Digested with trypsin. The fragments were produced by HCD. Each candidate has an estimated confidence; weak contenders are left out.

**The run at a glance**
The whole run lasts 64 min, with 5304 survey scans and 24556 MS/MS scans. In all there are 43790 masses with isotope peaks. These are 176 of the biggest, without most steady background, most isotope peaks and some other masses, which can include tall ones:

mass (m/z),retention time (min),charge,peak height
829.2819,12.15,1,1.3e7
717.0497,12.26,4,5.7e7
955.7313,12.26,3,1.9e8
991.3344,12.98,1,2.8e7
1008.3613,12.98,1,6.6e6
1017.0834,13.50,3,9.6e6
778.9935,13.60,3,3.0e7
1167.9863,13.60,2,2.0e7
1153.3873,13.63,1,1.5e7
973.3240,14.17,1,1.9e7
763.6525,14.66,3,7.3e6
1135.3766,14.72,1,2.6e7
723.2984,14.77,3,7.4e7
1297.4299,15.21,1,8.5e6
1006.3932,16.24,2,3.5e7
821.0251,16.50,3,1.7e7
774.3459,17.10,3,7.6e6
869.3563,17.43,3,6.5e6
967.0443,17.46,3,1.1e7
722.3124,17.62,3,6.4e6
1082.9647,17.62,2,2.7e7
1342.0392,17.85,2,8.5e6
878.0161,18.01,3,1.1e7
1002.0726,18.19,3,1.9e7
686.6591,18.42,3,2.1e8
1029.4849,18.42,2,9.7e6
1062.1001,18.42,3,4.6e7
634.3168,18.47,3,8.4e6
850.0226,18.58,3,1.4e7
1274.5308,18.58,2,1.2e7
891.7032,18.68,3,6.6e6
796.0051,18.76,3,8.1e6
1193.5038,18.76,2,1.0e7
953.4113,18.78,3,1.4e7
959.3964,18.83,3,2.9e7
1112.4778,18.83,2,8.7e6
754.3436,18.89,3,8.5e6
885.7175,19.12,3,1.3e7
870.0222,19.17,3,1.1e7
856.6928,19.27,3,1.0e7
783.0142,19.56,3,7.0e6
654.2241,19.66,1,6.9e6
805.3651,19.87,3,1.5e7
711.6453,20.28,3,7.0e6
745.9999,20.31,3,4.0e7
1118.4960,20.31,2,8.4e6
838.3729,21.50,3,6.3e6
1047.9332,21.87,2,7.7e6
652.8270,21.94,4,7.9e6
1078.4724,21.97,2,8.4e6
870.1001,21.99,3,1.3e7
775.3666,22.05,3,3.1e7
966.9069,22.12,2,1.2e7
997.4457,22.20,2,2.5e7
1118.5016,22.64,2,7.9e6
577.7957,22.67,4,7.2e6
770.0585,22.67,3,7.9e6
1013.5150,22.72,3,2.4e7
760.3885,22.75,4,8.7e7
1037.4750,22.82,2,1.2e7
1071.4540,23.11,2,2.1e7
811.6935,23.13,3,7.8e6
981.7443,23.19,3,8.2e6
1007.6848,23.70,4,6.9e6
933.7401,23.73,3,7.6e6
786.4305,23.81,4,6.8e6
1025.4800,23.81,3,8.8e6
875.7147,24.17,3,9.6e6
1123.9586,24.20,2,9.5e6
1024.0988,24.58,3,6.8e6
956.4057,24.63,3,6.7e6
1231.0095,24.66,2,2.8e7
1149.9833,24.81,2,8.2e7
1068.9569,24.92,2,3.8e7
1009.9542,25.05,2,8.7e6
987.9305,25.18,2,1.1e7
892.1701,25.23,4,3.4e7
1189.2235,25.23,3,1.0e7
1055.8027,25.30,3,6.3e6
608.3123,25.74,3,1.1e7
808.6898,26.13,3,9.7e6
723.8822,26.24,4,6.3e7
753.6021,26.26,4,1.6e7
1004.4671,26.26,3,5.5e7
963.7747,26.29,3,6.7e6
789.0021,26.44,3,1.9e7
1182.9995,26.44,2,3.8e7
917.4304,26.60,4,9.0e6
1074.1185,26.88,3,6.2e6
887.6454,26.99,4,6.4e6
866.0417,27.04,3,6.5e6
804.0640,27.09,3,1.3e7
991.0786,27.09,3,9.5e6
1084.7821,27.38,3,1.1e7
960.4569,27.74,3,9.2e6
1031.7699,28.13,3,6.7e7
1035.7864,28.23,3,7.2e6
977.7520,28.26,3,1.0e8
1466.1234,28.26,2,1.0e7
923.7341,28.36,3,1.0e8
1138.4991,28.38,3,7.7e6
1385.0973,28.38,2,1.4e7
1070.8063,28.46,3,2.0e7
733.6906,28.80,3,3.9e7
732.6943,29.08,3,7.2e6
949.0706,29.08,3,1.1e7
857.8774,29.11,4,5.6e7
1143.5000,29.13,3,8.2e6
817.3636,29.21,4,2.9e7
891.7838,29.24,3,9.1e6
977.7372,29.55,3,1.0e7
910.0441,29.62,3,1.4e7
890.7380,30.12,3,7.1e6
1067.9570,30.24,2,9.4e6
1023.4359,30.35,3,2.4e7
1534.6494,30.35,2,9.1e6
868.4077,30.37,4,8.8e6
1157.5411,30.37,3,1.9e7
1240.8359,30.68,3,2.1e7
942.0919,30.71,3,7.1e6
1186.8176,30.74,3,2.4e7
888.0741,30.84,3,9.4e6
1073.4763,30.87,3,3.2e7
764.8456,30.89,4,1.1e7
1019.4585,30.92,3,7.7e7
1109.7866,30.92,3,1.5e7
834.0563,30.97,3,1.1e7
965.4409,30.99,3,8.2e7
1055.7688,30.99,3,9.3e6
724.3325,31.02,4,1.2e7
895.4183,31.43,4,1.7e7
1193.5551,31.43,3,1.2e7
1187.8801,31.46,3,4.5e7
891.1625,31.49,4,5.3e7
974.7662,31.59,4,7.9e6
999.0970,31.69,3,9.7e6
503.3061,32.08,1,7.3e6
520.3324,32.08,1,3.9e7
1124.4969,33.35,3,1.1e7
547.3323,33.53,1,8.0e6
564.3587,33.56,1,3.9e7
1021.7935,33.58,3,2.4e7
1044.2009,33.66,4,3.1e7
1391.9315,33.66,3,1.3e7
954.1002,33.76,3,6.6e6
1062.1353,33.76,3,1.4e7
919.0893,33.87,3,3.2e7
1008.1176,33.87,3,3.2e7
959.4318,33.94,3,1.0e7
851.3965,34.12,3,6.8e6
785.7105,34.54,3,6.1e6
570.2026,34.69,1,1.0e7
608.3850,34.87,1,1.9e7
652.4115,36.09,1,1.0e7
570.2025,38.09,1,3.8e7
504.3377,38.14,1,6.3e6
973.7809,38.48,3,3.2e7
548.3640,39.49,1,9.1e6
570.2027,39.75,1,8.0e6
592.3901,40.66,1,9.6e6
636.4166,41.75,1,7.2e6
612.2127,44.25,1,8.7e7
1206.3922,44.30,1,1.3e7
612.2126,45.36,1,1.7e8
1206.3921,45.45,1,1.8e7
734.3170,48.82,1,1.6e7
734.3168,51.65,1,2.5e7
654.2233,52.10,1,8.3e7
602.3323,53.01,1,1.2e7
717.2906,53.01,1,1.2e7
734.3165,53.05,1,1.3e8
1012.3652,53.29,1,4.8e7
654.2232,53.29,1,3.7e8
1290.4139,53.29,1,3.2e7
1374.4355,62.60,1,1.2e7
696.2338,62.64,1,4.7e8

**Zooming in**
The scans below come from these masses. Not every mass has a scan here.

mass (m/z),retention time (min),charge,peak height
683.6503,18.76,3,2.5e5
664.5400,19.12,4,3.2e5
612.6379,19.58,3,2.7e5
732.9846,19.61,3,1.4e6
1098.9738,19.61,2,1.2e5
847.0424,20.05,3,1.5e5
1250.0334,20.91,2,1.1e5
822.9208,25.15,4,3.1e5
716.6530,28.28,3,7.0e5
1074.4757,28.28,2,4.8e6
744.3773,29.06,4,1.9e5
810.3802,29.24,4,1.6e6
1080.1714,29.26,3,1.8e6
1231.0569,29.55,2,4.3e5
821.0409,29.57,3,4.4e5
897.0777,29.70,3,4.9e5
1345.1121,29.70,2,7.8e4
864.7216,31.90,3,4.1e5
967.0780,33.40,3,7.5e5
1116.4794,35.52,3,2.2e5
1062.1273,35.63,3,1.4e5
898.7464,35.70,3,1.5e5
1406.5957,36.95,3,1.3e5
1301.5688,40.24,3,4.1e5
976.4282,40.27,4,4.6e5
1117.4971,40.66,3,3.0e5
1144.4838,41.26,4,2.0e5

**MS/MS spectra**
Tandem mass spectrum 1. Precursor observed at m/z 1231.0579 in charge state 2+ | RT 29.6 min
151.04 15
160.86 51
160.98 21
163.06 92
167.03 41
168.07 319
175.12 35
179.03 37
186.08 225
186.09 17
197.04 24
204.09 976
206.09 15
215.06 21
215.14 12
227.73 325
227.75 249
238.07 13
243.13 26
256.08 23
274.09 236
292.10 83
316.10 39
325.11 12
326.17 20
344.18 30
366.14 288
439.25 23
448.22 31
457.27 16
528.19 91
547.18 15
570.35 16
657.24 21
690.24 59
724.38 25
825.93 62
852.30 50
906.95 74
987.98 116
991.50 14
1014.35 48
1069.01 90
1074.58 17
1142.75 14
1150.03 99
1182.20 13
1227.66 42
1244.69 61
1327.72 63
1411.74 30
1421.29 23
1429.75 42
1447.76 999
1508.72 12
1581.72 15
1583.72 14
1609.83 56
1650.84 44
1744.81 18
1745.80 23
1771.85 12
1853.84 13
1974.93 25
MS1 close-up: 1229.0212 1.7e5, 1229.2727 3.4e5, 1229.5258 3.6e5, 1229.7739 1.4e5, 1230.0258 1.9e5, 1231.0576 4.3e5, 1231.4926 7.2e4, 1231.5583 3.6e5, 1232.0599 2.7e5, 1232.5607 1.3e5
Peak identities:
| m/z | ion |
|---|---|
| 168.07 | HexNAc-2H2O |
| 175.12 | y1 |
| 186.08 | HexNAc-H2O |
| 204.09 | HexNAc |
| 215.14 | a2 |
| 243.13 | b2 |
| 326.17 | b3-H2O |
| 344.18 | b3 |
| 366.14 | HexHexNAc |
| 439.25 | b4-H2O |
| 448.22 | y4 |
| 457.27 | b4 |
| 528.19 | Hex2HexNAc |
| 570.35 | b5 |
| 724.38 | Y1++ |
| 825.93 | Y2++ |
| 906.95 | Y3++ |
| 987.98 | Y4++ |
| 1069.01 | Y5++ |
| 1244.69 | Y0 |
| 1447.76 | Y1 |
| 1650.84 | Y2 |
| 1974.93 | Y4 |
Suggested sequence: IETILLNGTDR carrying about 1216 Da of N-glycan of unsettled composition (very likely, 90%)

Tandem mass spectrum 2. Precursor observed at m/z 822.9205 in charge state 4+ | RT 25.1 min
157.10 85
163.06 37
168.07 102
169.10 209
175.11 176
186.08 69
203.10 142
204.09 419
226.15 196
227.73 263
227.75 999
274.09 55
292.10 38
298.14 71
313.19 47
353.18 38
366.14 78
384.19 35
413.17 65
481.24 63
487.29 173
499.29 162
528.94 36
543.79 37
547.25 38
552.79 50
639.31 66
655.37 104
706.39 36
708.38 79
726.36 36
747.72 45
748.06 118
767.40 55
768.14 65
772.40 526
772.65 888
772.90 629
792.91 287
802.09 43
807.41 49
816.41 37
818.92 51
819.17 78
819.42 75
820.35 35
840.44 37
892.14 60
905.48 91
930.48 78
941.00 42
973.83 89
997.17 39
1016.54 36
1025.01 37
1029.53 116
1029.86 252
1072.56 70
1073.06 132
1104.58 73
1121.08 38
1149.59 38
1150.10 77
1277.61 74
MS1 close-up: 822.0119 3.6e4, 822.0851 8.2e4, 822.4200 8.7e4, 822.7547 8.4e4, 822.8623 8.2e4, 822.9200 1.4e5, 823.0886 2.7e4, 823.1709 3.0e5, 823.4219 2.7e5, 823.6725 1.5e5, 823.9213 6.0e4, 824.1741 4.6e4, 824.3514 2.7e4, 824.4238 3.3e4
Peak identities:
| m/z | ion |
|---|---|
| 175.11 | a2 |
| 203.10 | b2 |
| 353.18 | b4-H2O |
| 487.29 | y5 |
| 528.94 | y16+++ |
| 543.79 | y11-H2O++ |
| 552.79 | y11++ |
| 655.37 | y7 |
| 772.40 | y31++++ |
| 772.65 | y31++++ 13C |
| 772.90 | y31++++ 13C2 |
| 792.91 | y16++ |
| 802.09 | y24+++ |
| 892.14 | y27+++ |
| 905.48 | y18++ |
| 930.48 | y28+++ |
| 941.00 | y19++ |
| 997.17 | y30+++ |
| 1029.53 | y31+++ |
| 1029.86 | y31+++ 13C |
| 1104.58 | y11 |
Suggested sequence: TTPAEN[Deamidated]GVNHTATLAPKPPSQAPHSQPAPGSVK (likely, 65%) / TTPAENGVN[Deamidated]HTATLAPKPPSQAPHSQPAPGSVK (long shot, 10%)

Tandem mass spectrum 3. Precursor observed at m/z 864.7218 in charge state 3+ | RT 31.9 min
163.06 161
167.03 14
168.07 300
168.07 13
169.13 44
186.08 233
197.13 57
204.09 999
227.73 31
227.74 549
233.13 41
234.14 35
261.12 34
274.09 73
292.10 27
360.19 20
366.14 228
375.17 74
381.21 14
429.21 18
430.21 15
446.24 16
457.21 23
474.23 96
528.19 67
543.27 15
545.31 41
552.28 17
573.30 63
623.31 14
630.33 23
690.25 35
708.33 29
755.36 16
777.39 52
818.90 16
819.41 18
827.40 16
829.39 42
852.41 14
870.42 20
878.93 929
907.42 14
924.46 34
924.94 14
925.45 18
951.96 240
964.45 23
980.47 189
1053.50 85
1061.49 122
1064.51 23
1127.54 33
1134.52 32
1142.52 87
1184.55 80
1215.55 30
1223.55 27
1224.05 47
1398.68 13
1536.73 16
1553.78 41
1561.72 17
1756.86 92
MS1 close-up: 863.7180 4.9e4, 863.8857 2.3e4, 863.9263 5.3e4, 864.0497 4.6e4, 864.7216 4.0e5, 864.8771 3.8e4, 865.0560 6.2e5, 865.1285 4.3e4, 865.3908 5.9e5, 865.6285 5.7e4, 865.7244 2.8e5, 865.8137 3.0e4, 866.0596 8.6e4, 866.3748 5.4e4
Peak identities:
| m/z | ion |
|---|---|
| 168.07 | HexNAc-2H2O |
| 169.13 | a2 |
| 186.08 | HexNAc-H2O |
| 197.13 | b2 |
| 204.09 | HexNAc |
| 233.13 | int. PY-CO |
| 234.14 | y2 |
| 261.12 | int. PY |
| 360.19 | b3 |
| 366.14 | HexHexNAc |
| 375.17 | int. PYN |
| 381.21 | y3 |
| 430.21 | int. PGFAG |
| 446.24 | a4 |
| 457.21 | b4-NH3 |
| 474.23 | b4 |
| 528.19 | Hex2HexNAc |
| 545.31 | a5 |
| 552.28 | y5 |
| 573.30 | b5 |
| 623.31 | y6 |
| 630.33 | b6 |
| 777.39 | Y0++ |
| 827.40 | y8 |
| 878.93 | Y1++ |
| 907.42 | y9-NH3 |
| 924.46 | y9 |
| 951.96 | Y1+Fuc++ |
| 964.45 | y10-NH3 |
| 980.47 | Y2++ |
| 1053.50 | Y2+Fuc++ |
| 1061.49 | Y3++ |
| 1142.52 | Y4++ |
| 1223.55 | Y5++ |
| 1224.05 | Y5++ 13C |
| 1553.78 | Y0 |
| 1756.86 | Y1 |
Suggested sequence: VPYNVGPGFAGNFSK carrying about 1038 Da of N-glycan of unsettled composition (very likely, 90%)

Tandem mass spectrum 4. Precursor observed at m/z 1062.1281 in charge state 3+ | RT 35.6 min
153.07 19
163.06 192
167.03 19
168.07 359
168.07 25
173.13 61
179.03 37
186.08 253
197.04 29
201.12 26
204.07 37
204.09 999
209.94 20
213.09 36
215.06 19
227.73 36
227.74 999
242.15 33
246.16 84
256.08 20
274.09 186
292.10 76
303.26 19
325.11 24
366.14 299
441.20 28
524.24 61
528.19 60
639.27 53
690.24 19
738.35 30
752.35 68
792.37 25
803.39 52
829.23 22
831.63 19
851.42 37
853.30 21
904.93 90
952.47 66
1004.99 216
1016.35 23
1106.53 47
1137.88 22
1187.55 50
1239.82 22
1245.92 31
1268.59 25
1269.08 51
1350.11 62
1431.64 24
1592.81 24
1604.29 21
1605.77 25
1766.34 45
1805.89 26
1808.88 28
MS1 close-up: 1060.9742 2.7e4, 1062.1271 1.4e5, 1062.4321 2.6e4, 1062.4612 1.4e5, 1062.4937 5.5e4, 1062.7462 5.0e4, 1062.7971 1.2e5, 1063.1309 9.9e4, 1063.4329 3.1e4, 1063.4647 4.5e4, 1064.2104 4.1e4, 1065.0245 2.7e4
Peak identities: nothing assigned
Suggested sequence: none found

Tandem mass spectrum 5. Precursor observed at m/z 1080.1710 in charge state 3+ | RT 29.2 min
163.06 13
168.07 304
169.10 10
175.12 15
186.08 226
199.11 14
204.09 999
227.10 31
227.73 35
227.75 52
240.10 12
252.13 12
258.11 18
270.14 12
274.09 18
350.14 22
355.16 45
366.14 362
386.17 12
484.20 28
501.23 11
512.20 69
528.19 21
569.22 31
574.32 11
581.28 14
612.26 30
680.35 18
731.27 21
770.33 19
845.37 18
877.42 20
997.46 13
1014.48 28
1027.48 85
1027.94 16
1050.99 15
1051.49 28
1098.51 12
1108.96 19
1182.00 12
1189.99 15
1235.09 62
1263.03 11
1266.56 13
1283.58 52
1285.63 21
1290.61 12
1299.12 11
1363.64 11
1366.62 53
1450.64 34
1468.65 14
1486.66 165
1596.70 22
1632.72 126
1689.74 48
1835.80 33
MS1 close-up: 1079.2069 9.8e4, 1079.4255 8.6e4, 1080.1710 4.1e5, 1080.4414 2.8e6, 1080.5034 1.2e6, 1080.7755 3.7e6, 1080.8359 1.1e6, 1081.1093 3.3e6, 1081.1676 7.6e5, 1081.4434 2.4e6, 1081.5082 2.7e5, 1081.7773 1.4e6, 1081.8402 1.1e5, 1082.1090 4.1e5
Peak identities:
| m/z | ion |
|---|---|
| 574.32 | y5 |
| 770.33 | b7 |
| 877.42 | y8 |
| 997.46 | y9-NH3 |
| 1014.48 | y9 |
| 1027.48 | y28+++ |
| 1050.99 | y19++ |
| 1051.49 | y19++ 13C |
| 1235.09 | y23++ |
| 1285.63 | y12 |
| 1290.61 | y24-NH3++ |
| 1299.12 | y24++ |
| 1363.64 | y25++ |
Suggested sequence: SAPEQEQPATVSQEEDQVSAIHSSEGLEQK (very likely, 90%)

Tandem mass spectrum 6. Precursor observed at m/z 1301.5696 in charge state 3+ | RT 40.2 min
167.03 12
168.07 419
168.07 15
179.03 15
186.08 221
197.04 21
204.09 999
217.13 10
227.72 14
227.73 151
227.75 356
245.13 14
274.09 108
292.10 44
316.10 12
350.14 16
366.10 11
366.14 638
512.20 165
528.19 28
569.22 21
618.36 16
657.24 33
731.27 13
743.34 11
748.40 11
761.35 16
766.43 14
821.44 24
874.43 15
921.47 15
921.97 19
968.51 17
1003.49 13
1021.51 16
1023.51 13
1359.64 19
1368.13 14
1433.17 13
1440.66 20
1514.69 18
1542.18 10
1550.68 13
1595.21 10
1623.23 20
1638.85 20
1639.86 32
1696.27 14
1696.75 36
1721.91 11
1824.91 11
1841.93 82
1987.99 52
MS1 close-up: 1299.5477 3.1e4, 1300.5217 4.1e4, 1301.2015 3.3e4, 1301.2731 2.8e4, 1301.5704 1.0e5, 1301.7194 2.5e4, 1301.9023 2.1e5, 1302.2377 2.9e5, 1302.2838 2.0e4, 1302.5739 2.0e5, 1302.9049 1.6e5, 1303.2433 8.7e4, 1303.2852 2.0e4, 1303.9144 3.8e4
Peak identities:
| m/z | ion |
|---|---|
| 168.07 | HexNAc-2H2O |
| 186.08 | HexNAc-H2O |
| 204.09 | HexNAc |
| 217.13 | int. FP-CO |
| 245.13 | int. FP |
| 274.09 | NeuAc-H2O |
| 292.10 | NeuAc |
| 366.14 | HexHexNAc |
| 512.20 | HexHexNAcFuc |
| 528.19 | Hex2HexNAc |
| 618.36 | y5 |
| 657.24 | HexHexNAcNeuAc |
| 743.34 | b7-H2O |
| 748.40 | y6-NH3 |
| 761.35 | b7 |
| 874.43 | b8 |
| 921.47 | Y1++ |
| 921.97 | Y1++ 13C |
| 1003.49 | b9-H2O |
| 1021.51 | b9 |
| 1638.85 | Y0 |
| 1639.86 | Y0 13C |
| 1841.93 | Y1 |
| 1987.99 | Y1+Fuc |
Suggested sequence: MTQESALIFPFLN[Glycan:HexNAc5Hex5Fuc1NeuAc1]K as its M+1 isotope (very likely, 90%)

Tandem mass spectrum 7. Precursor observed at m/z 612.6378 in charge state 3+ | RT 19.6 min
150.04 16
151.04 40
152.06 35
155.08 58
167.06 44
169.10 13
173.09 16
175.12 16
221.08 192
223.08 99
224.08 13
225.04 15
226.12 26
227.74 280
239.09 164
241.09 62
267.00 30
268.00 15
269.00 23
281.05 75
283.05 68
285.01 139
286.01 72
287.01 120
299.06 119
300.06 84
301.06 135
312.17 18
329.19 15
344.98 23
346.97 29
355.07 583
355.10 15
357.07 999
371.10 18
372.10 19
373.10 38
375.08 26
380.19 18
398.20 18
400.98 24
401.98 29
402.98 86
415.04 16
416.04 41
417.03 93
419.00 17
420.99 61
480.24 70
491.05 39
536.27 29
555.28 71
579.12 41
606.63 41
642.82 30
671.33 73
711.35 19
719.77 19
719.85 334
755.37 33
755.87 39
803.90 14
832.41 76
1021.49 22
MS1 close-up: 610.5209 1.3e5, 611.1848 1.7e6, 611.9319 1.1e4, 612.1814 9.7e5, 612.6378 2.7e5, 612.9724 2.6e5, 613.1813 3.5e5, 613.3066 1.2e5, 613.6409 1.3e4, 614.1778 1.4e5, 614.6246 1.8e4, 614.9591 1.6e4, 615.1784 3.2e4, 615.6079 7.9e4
Peak identities:
| m/z | ion |
|---|---|
| 155.08 | b2-H2O |
| 173.09 | b2 |
| 175.12 | y1 |
| 312.17 | y3-NH3 |
| 329.19 | y3 |
| 380.19 | b5-H2O |
| 398.20 | b5 |
| 536.27 | y17+++ |
| 555.28 | y18+++ |
| 606.63 | precursor-H2O+++ |
| 642.82 | y13++ |
| 671.33 | y14++ |
| 711.35 | y15-NH3++ |
| 719.85 | y15++ |
| 755.37 | y16++ |
| 755.87 | y16++ 13C |
| 803.90 | y17++ |
| 832.41 | y18++ |
Suggested sequence: ATGPAPGPSGDRETAAAPGR (very likely, 90%)

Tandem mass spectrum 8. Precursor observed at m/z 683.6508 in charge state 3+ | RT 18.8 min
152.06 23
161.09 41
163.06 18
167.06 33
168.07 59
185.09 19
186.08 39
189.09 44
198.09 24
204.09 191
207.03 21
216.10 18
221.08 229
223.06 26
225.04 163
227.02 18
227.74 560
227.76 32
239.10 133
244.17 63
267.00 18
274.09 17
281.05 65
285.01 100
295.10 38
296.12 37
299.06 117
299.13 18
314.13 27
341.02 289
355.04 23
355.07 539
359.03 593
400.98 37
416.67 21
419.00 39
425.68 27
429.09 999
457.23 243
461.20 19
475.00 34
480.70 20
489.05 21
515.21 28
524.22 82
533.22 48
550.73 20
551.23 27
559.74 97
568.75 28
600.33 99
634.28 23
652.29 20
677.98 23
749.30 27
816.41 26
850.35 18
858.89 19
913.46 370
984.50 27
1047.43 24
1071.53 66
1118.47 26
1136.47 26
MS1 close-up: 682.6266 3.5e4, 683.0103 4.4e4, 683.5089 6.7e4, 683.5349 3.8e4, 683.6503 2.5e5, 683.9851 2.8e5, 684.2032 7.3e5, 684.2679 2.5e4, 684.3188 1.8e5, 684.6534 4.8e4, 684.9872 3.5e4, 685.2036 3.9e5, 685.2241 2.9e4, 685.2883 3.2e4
Peak identities:
| m/z | ion |
|---|---|
| 161.09 | a2 |
| 189.09 | b2 |
| 244.17 | y2 |
| 299.13 | b3-H2O |
| 457.23 | y9++ |
| 461.20 | b5 |
| 600.33 | y6 |
| 749.30 | b8 |
| 816.41 | y8 |
| 850.35 | b9 |
| 913.46 | y9 |
| 984.50 | y10 |
| 1047.43 | b11-H2O |
| 1071.53 | y11 |
| 1118.47 | b12-H2O |
| 1136.47 | b12 |
Suggested sequence: TSQGSSSNTQSAPSEPASTPK (near certain, 99%)

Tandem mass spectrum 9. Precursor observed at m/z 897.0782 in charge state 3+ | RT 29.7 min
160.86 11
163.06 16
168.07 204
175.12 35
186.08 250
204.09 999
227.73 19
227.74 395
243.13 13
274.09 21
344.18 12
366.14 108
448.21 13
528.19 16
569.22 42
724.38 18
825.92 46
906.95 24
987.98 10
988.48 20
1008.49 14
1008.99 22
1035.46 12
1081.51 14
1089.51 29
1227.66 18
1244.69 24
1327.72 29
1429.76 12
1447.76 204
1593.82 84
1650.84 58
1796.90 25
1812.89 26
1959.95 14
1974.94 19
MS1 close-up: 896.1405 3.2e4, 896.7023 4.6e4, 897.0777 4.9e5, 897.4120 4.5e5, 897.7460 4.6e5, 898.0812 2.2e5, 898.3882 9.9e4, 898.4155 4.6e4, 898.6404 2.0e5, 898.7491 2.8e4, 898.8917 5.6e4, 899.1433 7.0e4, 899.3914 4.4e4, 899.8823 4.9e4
Peak identities:
| m/z | ion |
|---|---|
| 168.07 | HexNAc-2H2O |
| 175.12 | y1 |
| 186.08 | HexNAc-H2O |
| 204.09 | HexNAc |
| 243.13 | b2 |
| 344.18 | b3 |
| 366.14 | HexHexNAc |
| 448.21 | y4 |
| 528.19 | Hex2HexNAc |
| 724.38 | Y1++ |
| 825.92 | Y2++ |
| 906.95 | Y3++ |
| 987.98 | Y4++ |
| 988.48 | Y4++ 13C |
| 1244.69 | Y0 |
| 1447.76 | Y1 |
| 1593.82 | Y1+Fuc |
| 1650.84 | Y2 |
| 1796.90 | Y2+Fuc |
| 1812.89 | Y3 |
| 1974.94 | Y4 |
Suggested sequence: IETILLN[Glycan:HexNAc4Hex3Fuc1]GTDR (very likely, 90%)

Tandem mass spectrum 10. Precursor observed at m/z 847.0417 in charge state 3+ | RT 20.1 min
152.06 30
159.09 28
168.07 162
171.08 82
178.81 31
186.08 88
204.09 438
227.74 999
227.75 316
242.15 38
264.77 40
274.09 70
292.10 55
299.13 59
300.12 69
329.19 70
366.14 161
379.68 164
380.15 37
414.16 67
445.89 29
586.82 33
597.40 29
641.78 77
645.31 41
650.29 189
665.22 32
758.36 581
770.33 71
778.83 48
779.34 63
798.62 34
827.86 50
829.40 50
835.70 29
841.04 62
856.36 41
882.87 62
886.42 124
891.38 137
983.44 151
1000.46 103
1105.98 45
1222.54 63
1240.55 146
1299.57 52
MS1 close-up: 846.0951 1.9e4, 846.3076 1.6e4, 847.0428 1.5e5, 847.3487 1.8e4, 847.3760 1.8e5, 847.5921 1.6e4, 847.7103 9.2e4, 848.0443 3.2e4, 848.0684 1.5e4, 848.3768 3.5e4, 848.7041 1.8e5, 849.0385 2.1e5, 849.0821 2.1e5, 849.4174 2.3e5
Peak identities:
| m/z | ion |
|---|---|
| 171.08 | int. GP[Oxidation] |
| 242.15 | int. P[Oxidation]K |
| 299.13 | int. P[Oxidation]GQ |
| 300.12 | int. GEP[Oxidation] |
| 329.19 | y3 |
| 379.68 | y7++ |
| 414.16 | int. P[Oxidation]GEN |
| 641.78 | y13-NH3++ |
| 645.31 | y6 |
| 650.29 | y13++ |
| 758.36 | y7 |
| 770.33 | b17++ |
| 778.83 | y16++ |
| 829.40 | y8 |
| 841.04 | precursor-H2O+++ |
| 882.87 | b20-NH3++ |
| 886.42 | y9 |
| 891.38 | b20++ |
| 983.44 | b11 |
| 1000.46 | y10 |
| 1105.98 | b24++ |
| 1222.54 | b14-H2O |
| 1240.55 | b14 |
| 1299.57 | y13 |
Suggested sequence: GDTGPAGP[Oxidation]KGEP[Oxidation]GSP[Oxidation]GENGAP[Oxidation]GQMGPR (long shot, 20%) / GDTGP[Oxidation]AGPKGEP[Oxidation]GSP[Oxidation]GENGAP[Oxidation]GQMGPR (long shot, 15%)

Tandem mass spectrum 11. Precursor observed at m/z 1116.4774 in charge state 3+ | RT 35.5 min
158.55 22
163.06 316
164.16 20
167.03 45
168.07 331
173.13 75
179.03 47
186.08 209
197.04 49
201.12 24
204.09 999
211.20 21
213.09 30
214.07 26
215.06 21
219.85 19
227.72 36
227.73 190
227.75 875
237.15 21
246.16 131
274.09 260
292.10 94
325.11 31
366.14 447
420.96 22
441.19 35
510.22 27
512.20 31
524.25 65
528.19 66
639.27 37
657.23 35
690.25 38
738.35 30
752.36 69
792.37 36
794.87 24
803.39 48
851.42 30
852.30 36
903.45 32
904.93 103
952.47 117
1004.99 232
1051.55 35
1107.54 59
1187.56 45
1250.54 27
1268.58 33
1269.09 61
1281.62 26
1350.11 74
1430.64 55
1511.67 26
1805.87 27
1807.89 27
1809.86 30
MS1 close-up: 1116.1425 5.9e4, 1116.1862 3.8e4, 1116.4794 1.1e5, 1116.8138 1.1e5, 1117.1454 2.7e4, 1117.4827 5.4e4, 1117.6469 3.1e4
Peak identities: nothing assigned
Suggested sequence: not identified

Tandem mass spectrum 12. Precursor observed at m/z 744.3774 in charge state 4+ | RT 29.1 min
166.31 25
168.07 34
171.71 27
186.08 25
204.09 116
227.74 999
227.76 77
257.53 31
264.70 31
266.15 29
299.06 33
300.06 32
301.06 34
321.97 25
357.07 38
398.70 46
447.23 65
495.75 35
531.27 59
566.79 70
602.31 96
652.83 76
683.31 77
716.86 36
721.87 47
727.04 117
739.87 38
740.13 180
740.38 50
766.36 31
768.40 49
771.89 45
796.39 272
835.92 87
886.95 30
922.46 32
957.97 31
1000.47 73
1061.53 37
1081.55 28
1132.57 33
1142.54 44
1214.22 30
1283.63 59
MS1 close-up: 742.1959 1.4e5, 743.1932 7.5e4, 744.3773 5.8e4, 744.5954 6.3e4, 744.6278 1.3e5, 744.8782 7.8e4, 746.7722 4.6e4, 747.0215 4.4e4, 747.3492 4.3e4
Peak identities:
| m/z | ion |
|---|---|
| 266.15 | int. PPA |
| 398.70 | b7++ |
| 447.23 | b8++ |
| 495.75 | b9++ |
| 531.27 | b10++ |
| 566.79 | b11++ |
| 602.31 | b12++ |
| 652.83 | b13++ |
| 683.31 | b6 |
| 716.86 | b15++ |
| 727.04 | y24+++ |
| 739.87 | precursor-H2O++++ |
| 740.13 | precursor-NH3++++ |
| 740.38 | precursor-NH3++++ 13C |
| 766.36 | y8 |
| 768.40 | a7 |
| 771.89 | y16++ |
| 796.39 | b7 |
| 835.92 | y18++ |
| 1000.47 | y10 |
| 1061.53 | b10 |
| 1081.55 | y24-NH3++ |
| 1132.57 | b11 |
| 1142.54 | y12 |
Suggested sequence: RPGNEELPPAAATGATSLVAAPHSSSSSPSK (very likely, 90%)

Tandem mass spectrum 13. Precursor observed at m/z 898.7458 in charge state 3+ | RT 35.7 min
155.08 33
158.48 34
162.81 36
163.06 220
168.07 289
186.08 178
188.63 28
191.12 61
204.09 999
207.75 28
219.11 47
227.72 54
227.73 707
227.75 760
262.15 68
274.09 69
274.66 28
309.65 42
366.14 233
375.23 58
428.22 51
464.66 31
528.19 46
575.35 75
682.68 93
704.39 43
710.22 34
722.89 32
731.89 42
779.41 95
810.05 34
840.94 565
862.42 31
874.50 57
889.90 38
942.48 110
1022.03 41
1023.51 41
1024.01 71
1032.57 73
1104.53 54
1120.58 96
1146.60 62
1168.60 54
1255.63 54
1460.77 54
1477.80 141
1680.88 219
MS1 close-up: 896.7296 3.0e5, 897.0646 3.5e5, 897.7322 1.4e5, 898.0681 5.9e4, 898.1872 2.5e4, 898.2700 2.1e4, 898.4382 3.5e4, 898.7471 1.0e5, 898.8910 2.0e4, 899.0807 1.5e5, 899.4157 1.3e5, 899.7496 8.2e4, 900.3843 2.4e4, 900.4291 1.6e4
Peak identities:
| m/z | ion |
|---|---|
| 168.07 | HexNAc-2H2O |
| 186.08 | HexNAc-H2O |
| 191.12 | a2 |
| 204.09 | HexNAc |
| 219.11 | b2 |
| 262.15 | y2 |
| 366.14 | HexHexNAc |
| 375.23 | y3 |
| 528.19 | Hex2HexNAc |
| 575.35 | y5 |
| 682.68 | Y3+++ |
| 704.39 | y6 |
| 840.94 | Y1++ |
| 874.50 | y8 |
| 942.48 | Y2++ |
| 1023.51 | Y3++ |
| 1024.01 | Y3++ 13C |
| 1032.57 | y10 |
| 1104.53 | Y4++ |
| 1146.60 | y11 |
| 1477.80 | Y0 |
| 1680.88 | Y1 |
Suggested sequence: AFIN[Glycan:HexNAc2Hex5]GTGLETVISR (very likely, 90%)

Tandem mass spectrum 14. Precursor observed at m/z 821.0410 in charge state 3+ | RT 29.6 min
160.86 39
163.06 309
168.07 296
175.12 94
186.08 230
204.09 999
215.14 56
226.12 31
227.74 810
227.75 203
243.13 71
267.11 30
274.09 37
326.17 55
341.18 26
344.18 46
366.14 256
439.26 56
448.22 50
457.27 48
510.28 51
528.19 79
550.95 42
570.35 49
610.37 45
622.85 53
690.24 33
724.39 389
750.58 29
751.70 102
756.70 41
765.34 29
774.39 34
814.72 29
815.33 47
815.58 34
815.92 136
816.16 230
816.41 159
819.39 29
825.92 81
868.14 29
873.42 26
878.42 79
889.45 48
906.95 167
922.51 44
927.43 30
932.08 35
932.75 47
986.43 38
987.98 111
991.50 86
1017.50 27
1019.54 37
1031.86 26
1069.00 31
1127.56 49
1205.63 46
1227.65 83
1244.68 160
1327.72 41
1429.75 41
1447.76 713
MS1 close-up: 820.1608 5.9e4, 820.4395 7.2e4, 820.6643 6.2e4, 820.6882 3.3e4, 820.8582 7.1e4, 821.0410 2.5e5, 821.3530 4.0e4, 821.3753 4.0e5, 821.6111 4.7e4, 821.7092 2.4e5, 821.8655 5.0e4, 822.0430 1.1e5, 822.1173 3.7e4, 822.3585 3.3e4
Peak identities:
| m/z | ion |
|---|---|
| 168.07 | HexNAc-2H2O |
| 175.12 | y1 |
| 186.08 | HexNAc-H2O |
| 204.09 | HexNAc |
| 215.14 | a2 |
| 243.13 | b2 |
| 326.17 | b3-H2O |
| 344.18 | b3 |
| 366.14 | HexHexNAc |
| 439.26 | b4-H2O |
| 448.22 | y4 |
| 457.27 | b4 |
| 528.19 | Hex2HexNAc |
| 550.95 | Y2+++ |
| 570.35 | b5 |
| 622.85 | Y0++ |
| 724.39 | Y1++ |
| 825.92 | Y2++ |
| 906.95 | Y3++ |
| 987.98 | Y4++ |
| 1069.00 | Y5++ |
| 1244.68 | Y0 |
| 1447.76 | Y1 |
Suggested sequence: IETILLN[Glycan:HexNAc2Hex5]GTDR (very likely, 90%)

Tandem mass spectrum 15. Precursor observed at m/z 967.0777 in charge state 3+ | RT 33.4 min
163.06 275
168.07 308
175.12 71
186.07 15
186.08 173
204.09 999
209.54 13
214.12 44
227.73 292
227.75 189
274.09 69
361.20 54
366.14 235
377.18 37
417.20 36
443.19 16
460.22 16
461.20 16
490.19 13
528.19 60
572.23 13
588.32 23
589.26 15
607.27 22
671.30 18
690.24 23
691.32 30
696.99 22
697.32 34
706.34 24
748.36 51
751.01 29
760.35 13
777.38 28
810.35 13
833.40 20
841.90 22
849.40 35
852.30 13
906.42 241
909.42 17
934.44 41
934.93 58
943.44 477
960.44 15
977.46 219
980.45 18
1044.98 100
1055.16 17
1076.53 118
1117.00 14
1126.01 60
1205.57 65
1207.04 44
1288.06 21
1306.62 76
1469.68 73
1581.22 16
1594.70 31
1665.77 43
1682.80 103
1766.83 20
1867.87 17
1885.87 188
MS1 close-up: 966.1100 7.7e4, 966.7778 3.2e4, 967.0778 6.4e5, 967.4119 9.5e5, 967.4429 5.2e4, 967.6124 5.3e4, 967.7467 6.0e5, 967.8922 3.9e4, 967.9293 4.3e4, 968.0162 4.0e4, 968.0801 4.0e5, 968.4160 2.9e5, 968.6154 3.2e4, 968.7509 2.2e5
Peak identities:
| m/z | ion |
|---|---|
| 168.07 | HexNAc-2H2O |
| 175.12 | y1 |
| 186.08 | HexNAc-H2O |
| 204.09 | HexNAc |
| 214.12 | b2 |
| 361.20 | y2 |
| 366.14 | HexHexNAc |
| 377.18 | b3 |
| 460.22 | b4-H2O |
| 461.20 | b4-NH3 |
| 528.19 | Hex2HexNAc |
| 588.32 | y4 |
| 589.26 | b5-H2O |
| 607.27 | b5 |
| 696.99 | Y2+++ |
| 697.32 | Y2+++ 13C |
| 706.34 | b6 |
| 748.36 | y5 |
| 751.01 | Y3+++ |
| 760.35 | b7-NH3 |
| 777.38 | b7 |
| 841.90 | Y0++ |
| 849.40 | y6 |
| 906.42 | y7 |
| 943.44 | Y1++ |
| 960.44 | y8-NH3 |
| 977.46 | y8 |
| 1044.98 | Y2++ |
| 1076.53 | y9 |
| 1126.01 | Y3++ |
| 1205.57 | y10 |
| 1207.04 | Y4++ |
| 1288.06 | Y5++ |
| 1306.62 | y11 |
| 1469.68 | y12 |
| 1682.80 | Y0 |
| 1885.87 | Y1 |
Suggested sequence: VNYTEVAGTC[Carbamidomethyl]NLWR plus an N-glycan near 1216 Da; its composition is open (very likely, 90%)

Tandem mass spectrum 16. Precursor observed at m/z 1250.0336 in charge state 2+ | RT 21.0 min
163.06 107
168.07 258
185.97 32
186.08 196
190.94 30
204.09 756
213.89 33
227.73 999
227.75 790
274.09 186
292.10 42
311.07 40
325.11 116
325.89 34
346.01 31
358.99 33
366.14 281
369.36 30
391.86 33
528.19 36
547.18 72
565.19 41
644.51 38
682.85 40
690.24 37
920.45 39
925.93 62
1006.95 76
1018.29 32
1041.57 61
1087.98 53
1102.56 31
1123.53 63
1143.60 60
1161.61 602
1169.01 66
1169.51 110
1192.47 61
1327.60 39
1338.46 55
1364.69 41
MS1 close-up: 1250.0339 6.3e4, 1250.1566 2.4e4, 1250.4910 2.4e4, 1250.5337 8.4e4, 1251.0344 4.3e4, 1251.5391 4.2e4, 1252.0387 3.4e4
Peak identities: nothing assigned
Suggested sequence: none found

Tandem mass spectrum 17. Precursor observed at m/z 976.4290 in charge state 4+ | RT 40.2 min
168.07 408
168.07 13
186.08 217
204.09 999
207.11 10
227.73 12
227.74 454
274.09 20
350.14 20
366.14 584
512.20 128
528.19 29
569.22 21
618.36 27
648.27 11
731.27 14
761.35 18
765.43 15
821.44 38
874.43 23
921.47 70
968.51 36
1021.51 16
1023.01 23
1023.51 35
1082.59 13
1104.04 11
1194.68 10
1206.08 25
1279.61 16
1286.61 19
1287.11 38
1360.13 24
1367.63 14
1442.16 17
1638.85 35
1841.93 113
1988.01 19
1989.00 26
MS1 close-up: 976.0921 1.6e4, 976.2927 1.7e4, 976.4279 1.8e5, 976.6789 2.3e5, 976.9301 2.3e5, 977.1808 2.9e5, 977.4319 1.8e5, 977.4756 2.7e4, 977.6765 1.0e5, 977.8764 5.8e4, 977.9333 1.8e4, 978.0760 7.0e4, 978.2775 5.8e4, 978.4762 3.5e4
Peak identities:
| m/z | ion |
|---|---|
| 168.07 | HexNAc-2H2O |
| 186.08 | HexNAc-H2O |
| 204.09 | HexNAc |
| 366.14 | HexHexNAc |
| 512.20 | HexHexNAcFuc |
| 528.19 | Hex2HexNAc |
| 618.36 | y5 |
| 648.27 | b6 |
| 761.35 | b7 |
| 765.43 | y6 |
| 874.43 | b8 |
| 921.47 | Y1++ |
| 1021.51 | b9 |
| 1023.01 | Y2++ |
| 1023.51 | Y2++ 13C |
| 1104.04 | Y3++ |
| 1638.85 | Y0 |
| 1841.93 | Y1 |
| 1988.01 | Y1+Fuc |
| 1989.00 | Y1+Fuc 13C |
Suggested sequence: MTQESALIFPFLNK carrying about 2264 Da of N-glycan of unsettled composition (very likely, 90%)

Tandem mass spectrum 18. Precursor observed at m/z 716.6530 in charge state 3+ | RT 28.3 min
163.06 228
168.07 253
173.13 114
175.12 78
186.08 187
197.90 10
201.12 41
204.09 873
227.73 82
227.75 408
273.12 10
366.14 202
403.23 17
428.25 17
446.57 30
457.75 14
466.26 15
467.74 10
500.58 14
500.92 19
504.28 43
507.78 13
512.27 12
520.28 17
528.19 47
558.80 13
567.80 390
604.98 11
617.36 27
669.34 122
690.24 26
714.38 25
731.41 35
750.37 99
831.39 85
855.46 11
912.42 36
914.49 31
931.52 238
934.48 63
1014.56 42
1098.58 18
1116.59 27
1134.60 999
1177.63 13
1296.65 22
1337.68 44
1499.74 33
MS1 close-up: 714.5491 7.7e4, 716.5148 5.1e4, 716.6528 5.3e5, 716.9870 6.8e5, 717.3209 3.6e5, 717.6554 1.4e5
Peak identities:
| m/z | ion |
|---|---|
| 168.07 | HexNAc-2H2O |
| 173.13 | a2 |
| 175.12 | y1 |
| 186.08 | HexNAc-H2O |
| 201.12 | b2 |
| 204.09 | HexNAc |
| 273.12 | y2-NH3 |
| 366.14 | HexHexNAc |
| 403.23 | y3 |
| 428.25 | b4 |
| 446.57 | Y2+++ |
| 466.26 | Y0++ |
| 500.58 | Y3+++ |
| 500.92 | Y3+++ 13C |
| 504.28 | y4 |
| 512.27 | b5-NH3 |
| 528.19 | Hex2HexNAc |
| 567.80 | Y1++ |
| 617.36 | y5 |
| 669.34 | Y2++ |
| 714.38 | y6-NH3 |
| 731.41 | y6 |
| 750.37 | Y3++ |
| 831.39 | Y4++ |
| 912.42 | Y5++ |
| 931.52 | Y0 |
| 1134.60 | Y1 |
| 1337.68 | Y2 |
| 1499.74 | Y3 |
Suggested sequence: SIN[Glycan:HexNAc2Hex5]LTLDR (very likely, 90%)

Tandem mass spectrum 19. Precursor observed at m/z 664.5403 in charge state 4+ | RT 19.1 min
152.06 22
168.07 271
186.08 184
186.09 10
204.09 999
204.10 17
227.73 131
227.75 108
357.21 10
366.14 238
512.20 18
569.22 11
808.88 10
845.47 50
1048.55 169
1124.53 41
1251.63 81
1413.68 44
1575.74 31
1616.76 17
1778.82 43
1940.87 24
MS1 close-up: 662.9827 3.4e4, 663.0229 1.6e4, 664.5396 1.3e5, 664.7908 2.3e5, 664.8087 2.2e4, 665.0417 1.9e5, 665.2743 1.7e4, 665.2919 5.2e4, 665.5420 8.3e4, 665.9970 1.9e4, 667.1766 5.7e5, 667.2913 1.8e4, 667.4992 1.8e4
Peak identities: nothing assigned
Suggested sequence: no peptide assigned

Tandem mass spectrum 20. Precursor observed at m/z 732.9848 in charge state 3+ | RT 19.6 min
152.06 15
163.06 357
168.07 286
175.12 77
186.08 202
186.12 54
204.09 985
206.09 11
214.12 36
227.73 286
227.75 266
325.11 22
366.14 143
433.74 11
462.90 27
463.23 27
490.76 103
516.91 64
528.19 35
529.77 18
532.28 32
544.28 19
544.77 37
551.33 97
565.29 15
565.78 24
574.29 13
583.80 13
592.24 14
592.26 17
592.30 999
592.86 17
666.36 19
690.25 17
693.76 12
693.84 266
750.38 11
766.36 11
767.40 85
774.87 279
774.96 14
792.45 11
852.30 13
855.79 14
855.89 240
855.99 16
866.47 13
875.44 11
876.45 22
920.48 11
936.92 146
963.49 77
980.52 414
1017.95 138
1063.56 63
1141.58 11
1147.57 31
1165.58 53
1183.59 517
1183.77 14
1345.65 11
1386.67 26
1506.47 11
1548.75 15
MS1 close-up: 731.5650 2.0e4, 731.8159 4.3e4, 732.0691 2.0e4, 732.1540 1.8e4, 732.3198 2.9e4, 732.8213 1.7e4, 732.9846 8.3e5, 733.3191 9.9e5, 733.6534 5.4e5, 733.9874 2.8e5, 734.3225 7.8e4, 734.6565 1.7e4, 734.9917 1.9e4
Peak identities:
| m/z | ion |
|---|---|
| 168.07 | HexNAc-2H2O |
| 175.12 | y1 |
| 186.08 | HexNAc-H2O |
| 186.12 | a2 |
| 204.09 | HexNAc |
| 214.12 | b2 |
| 366.14 | HexHexNAc |
| 433.74 | y7++ |
| 462.90 | Y2+++ |
| 463.23 | Y2+++ 13C |
| 490.76 | Y0++ |
| 516.91 | Y3+++ |
| 528.19 | Hex2HexNAc |
| 551.33 | y4 |
| 592.30 | Y1++ |
| 666.36 | y5 |
| 693.84 | Y2++ |
| 750.38 | y6-NH3 |
| 767.40 | y6 |
| 774.87 | Y3++ |
| 855.89 | Y4++ |
| 866.47 | y7 |
| 936.92 | Y5++ |
| 980.52 | Y0 |
| 1183.59 | Y1 |
| 1386.67 | Y2 |
Suggested sequence: N[Glycan:HexNAc2Hex5]VTDTFKR (very likely, 90%)

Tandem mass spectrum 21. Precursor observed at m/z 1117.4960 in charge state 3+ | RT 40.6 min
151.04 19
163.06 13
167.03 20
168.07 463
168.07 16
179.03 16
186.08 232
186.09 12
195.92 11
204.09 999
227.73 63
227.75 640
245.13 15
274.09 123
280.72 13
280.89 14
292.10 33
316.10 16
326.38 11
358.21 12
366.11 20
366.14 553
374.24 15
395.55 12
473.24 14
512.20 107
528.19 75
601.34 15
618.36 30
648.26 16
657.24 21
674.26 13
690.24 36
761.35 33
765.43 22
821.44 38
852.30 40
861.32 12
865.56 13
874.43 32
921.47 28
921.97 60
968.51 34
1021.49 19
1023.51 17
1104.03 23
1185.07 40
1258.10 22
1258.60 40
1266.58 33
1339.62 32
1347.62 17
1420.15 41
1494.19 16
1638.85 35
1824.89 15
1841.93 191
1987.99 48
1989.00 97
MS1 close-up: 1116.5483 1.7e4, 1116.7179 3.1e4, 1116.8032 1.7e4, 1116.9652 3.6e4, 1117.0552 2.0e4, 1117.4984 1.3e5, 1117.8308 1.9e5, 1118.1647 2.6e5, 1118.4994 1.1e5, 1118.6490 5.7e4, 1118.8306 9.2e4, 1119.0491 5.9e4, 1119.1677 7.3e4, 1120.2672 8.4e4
Peak identities:
| m/z | ion |
|---|---|
| 168.07 | HexNAc-2H2O |
| 186.08 | HexNAc-H2O |
| 204.09 | HexNAc |
| 245.13 | int. FP |
| 358.21 | int. IFP |
| 366.14 | HexHexNAc |
| 374.24 | y3 |
| 512.20 | HexHexNAcFuc |
| 528.19 | Hex2HexNAc |
| 601.34 | y5-NH3 |
| 618.36 | y5 |
| 648.26 | b6 |
| 761.35 | b7 |
| 765.43 | y6 |
| 874.43 | b8 |
| 921.47 | Y1++ |
| 921.97 | Y1++ 13C |
| 1021.49 | b9 |
| 1104.03 | Y3++ |
| 1185.07 | Y4++ |
| 1638.85 | Y0 |
| 1841.93 | Y1 |
| 1987.99 | Y1+Fuc |
| 1989.00 | Y1+Fuc 13C |
Suggested sequence: MTQESALIFPFLNK with an N-glycan of about 1712 Da, composition not settled (very likely, 90%)

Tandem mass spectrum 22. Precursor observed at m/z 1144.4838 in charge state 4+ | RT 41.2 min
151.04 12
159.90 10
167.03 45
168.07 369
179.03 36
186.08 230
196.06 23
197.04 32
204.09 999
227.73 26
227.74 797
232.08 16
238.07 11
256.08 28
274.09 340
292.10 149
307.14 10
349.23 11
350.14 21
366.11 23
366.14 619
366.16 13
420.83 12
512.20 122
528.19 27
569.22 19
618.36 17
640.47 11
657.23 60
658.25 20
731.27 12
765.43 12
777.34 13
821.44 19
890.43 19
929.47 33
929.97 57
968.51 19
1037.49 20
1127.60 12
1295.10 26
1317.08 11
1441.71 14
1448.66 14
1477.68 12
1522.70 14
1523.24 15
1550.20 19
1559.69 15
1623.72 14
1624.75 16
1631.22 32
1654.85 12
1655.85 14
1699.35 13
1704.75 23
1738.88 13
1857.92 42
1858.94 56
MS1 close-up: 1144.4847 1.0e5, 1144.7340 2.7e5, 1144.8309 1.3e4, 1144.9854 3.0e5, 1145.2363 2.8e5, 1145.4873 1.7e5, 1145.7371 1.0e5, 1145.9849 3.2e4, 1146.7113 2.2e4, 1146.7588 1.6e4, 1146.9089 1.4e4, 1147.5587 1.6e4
Peak identities:
| m/z | ion |
|---|---|
| 168.07 | HexNAc-2H2O |
| 186.08 | HexNAc-H2O |
| 204.09 | HexNAc |
| 274.09 | NeuAc-H2O |
| 292.10 | NeuAc |
| 366.14 | HexHexNAc |
| 512.20 | HexHexNAcFuc |
| 528.19 | Hex2HexNAc |
| 618.36 | y5 |
| 657.23 | HexHexNAcNeuAc |
| 765.43 | y6 |
| 777.34 | b7 |
| 890.43 | b8 |
| 929.47 | Y1++ |
| 929.97 | Y1++ 13C |
| 1037.49 | b9 |
| 1654.85 | Y0 |
| 1655.85 | Y0 13C |
| 1857.92 | Y1 |
| 1858.94 | Y1 13C |
Suggested sequence: M[Oxidation]TQESALIFPFLN[Glycan:HexNAc6Hex6Fuc1NeuAc2]K as its M+1 isotope (very likely, 90%)

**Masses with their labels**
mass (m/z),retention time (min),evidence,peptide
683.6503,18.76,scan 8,TSQGSSSNTQSAPSEPASTPK
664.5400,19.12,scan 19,unlabelled
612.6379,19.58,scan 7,ATGPAPGPSGDRETAAAPGR
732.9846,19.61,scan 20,N[Glycan:HexNAc2Hex5]VTDTFKR
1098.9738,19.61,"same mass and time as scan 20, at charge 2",N[Glycan:HexNAc2Hex5]VTDTFKR
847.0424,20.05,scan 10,GDTGPAGP[Oxidation]KGEP[Oxidation]GSP[Oxidation]GENGAP[Oxidation]GQMGPR (only a guess)
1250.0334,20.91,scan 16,unlabelled
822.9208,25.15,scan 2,TTPAEN[Deamidated]GVNHTATLAPKPPSQAPHSQPAPGSVK (uncertain)
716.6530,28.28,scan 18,SIN[Glycan:HexNAc2Hex5]LTLDR
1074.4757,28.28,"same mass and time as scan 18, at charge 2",SIN[Glycan:HexNAc2Hex5]LTLDR
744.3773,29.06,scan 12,RPGNEELPPAAATGATSLVAAPHSSSSSPSK
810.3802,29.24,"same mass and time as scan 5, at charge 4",SAPEQEQPATVSQEEDQVSAIHSSEGLEQK
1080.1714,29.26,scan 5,SAPEQEQPATVSQEEDQVSAIHSSEGLEQK
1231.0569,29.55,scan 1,IETILLNGTDR carrying about 1216 Da of N-glycan of unsettled composition
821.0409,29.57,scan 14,IETILLN[Glycan:HexNAc2Hex5]GTDR
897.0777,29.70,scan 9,IETILLN[Glycan:HexNAc4Hex3Fuc1]GTDR
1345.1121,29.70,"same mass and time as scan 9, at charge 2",IETILLN[Glycan:HexNAc4Hex3Fuc1]GTDR
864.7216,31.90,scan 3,"VPYNVGPGFAGNFSK with an N-glycan of about 1038 Da, composition not settled"
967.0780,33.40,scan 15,VNYTEVAGTC[Carbamidomethyl]NLWR carrying about 1216 Da of N-glycan of unsettled composition
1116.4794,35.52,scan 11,unlabelled
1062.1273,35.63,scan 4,unlabelled
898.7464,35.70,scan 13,AFIN[Glycan:HexNAc2Hex5]GTGLETVISR
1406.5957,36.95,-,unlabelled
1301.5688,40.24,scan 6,MTQESALIFPFLN[Glycan:HexNAc5Hex5Fuc1NeuAc1]K as its M+1 isotope
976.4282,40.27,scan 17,"MTQESALIFPFLNK, glycosylated (about 2264 Da of glycan, composition uncertain)"
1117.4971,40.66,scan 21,"MTQESALIFPFLNK with an N-glycan of about 1712 Da, composition not settled"
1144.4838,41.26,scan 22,M[Oxidation]TQESALIFPFLN[Glycan:HexNAc6Hex6Fuc1NeuAc2]K as its M+1 isotope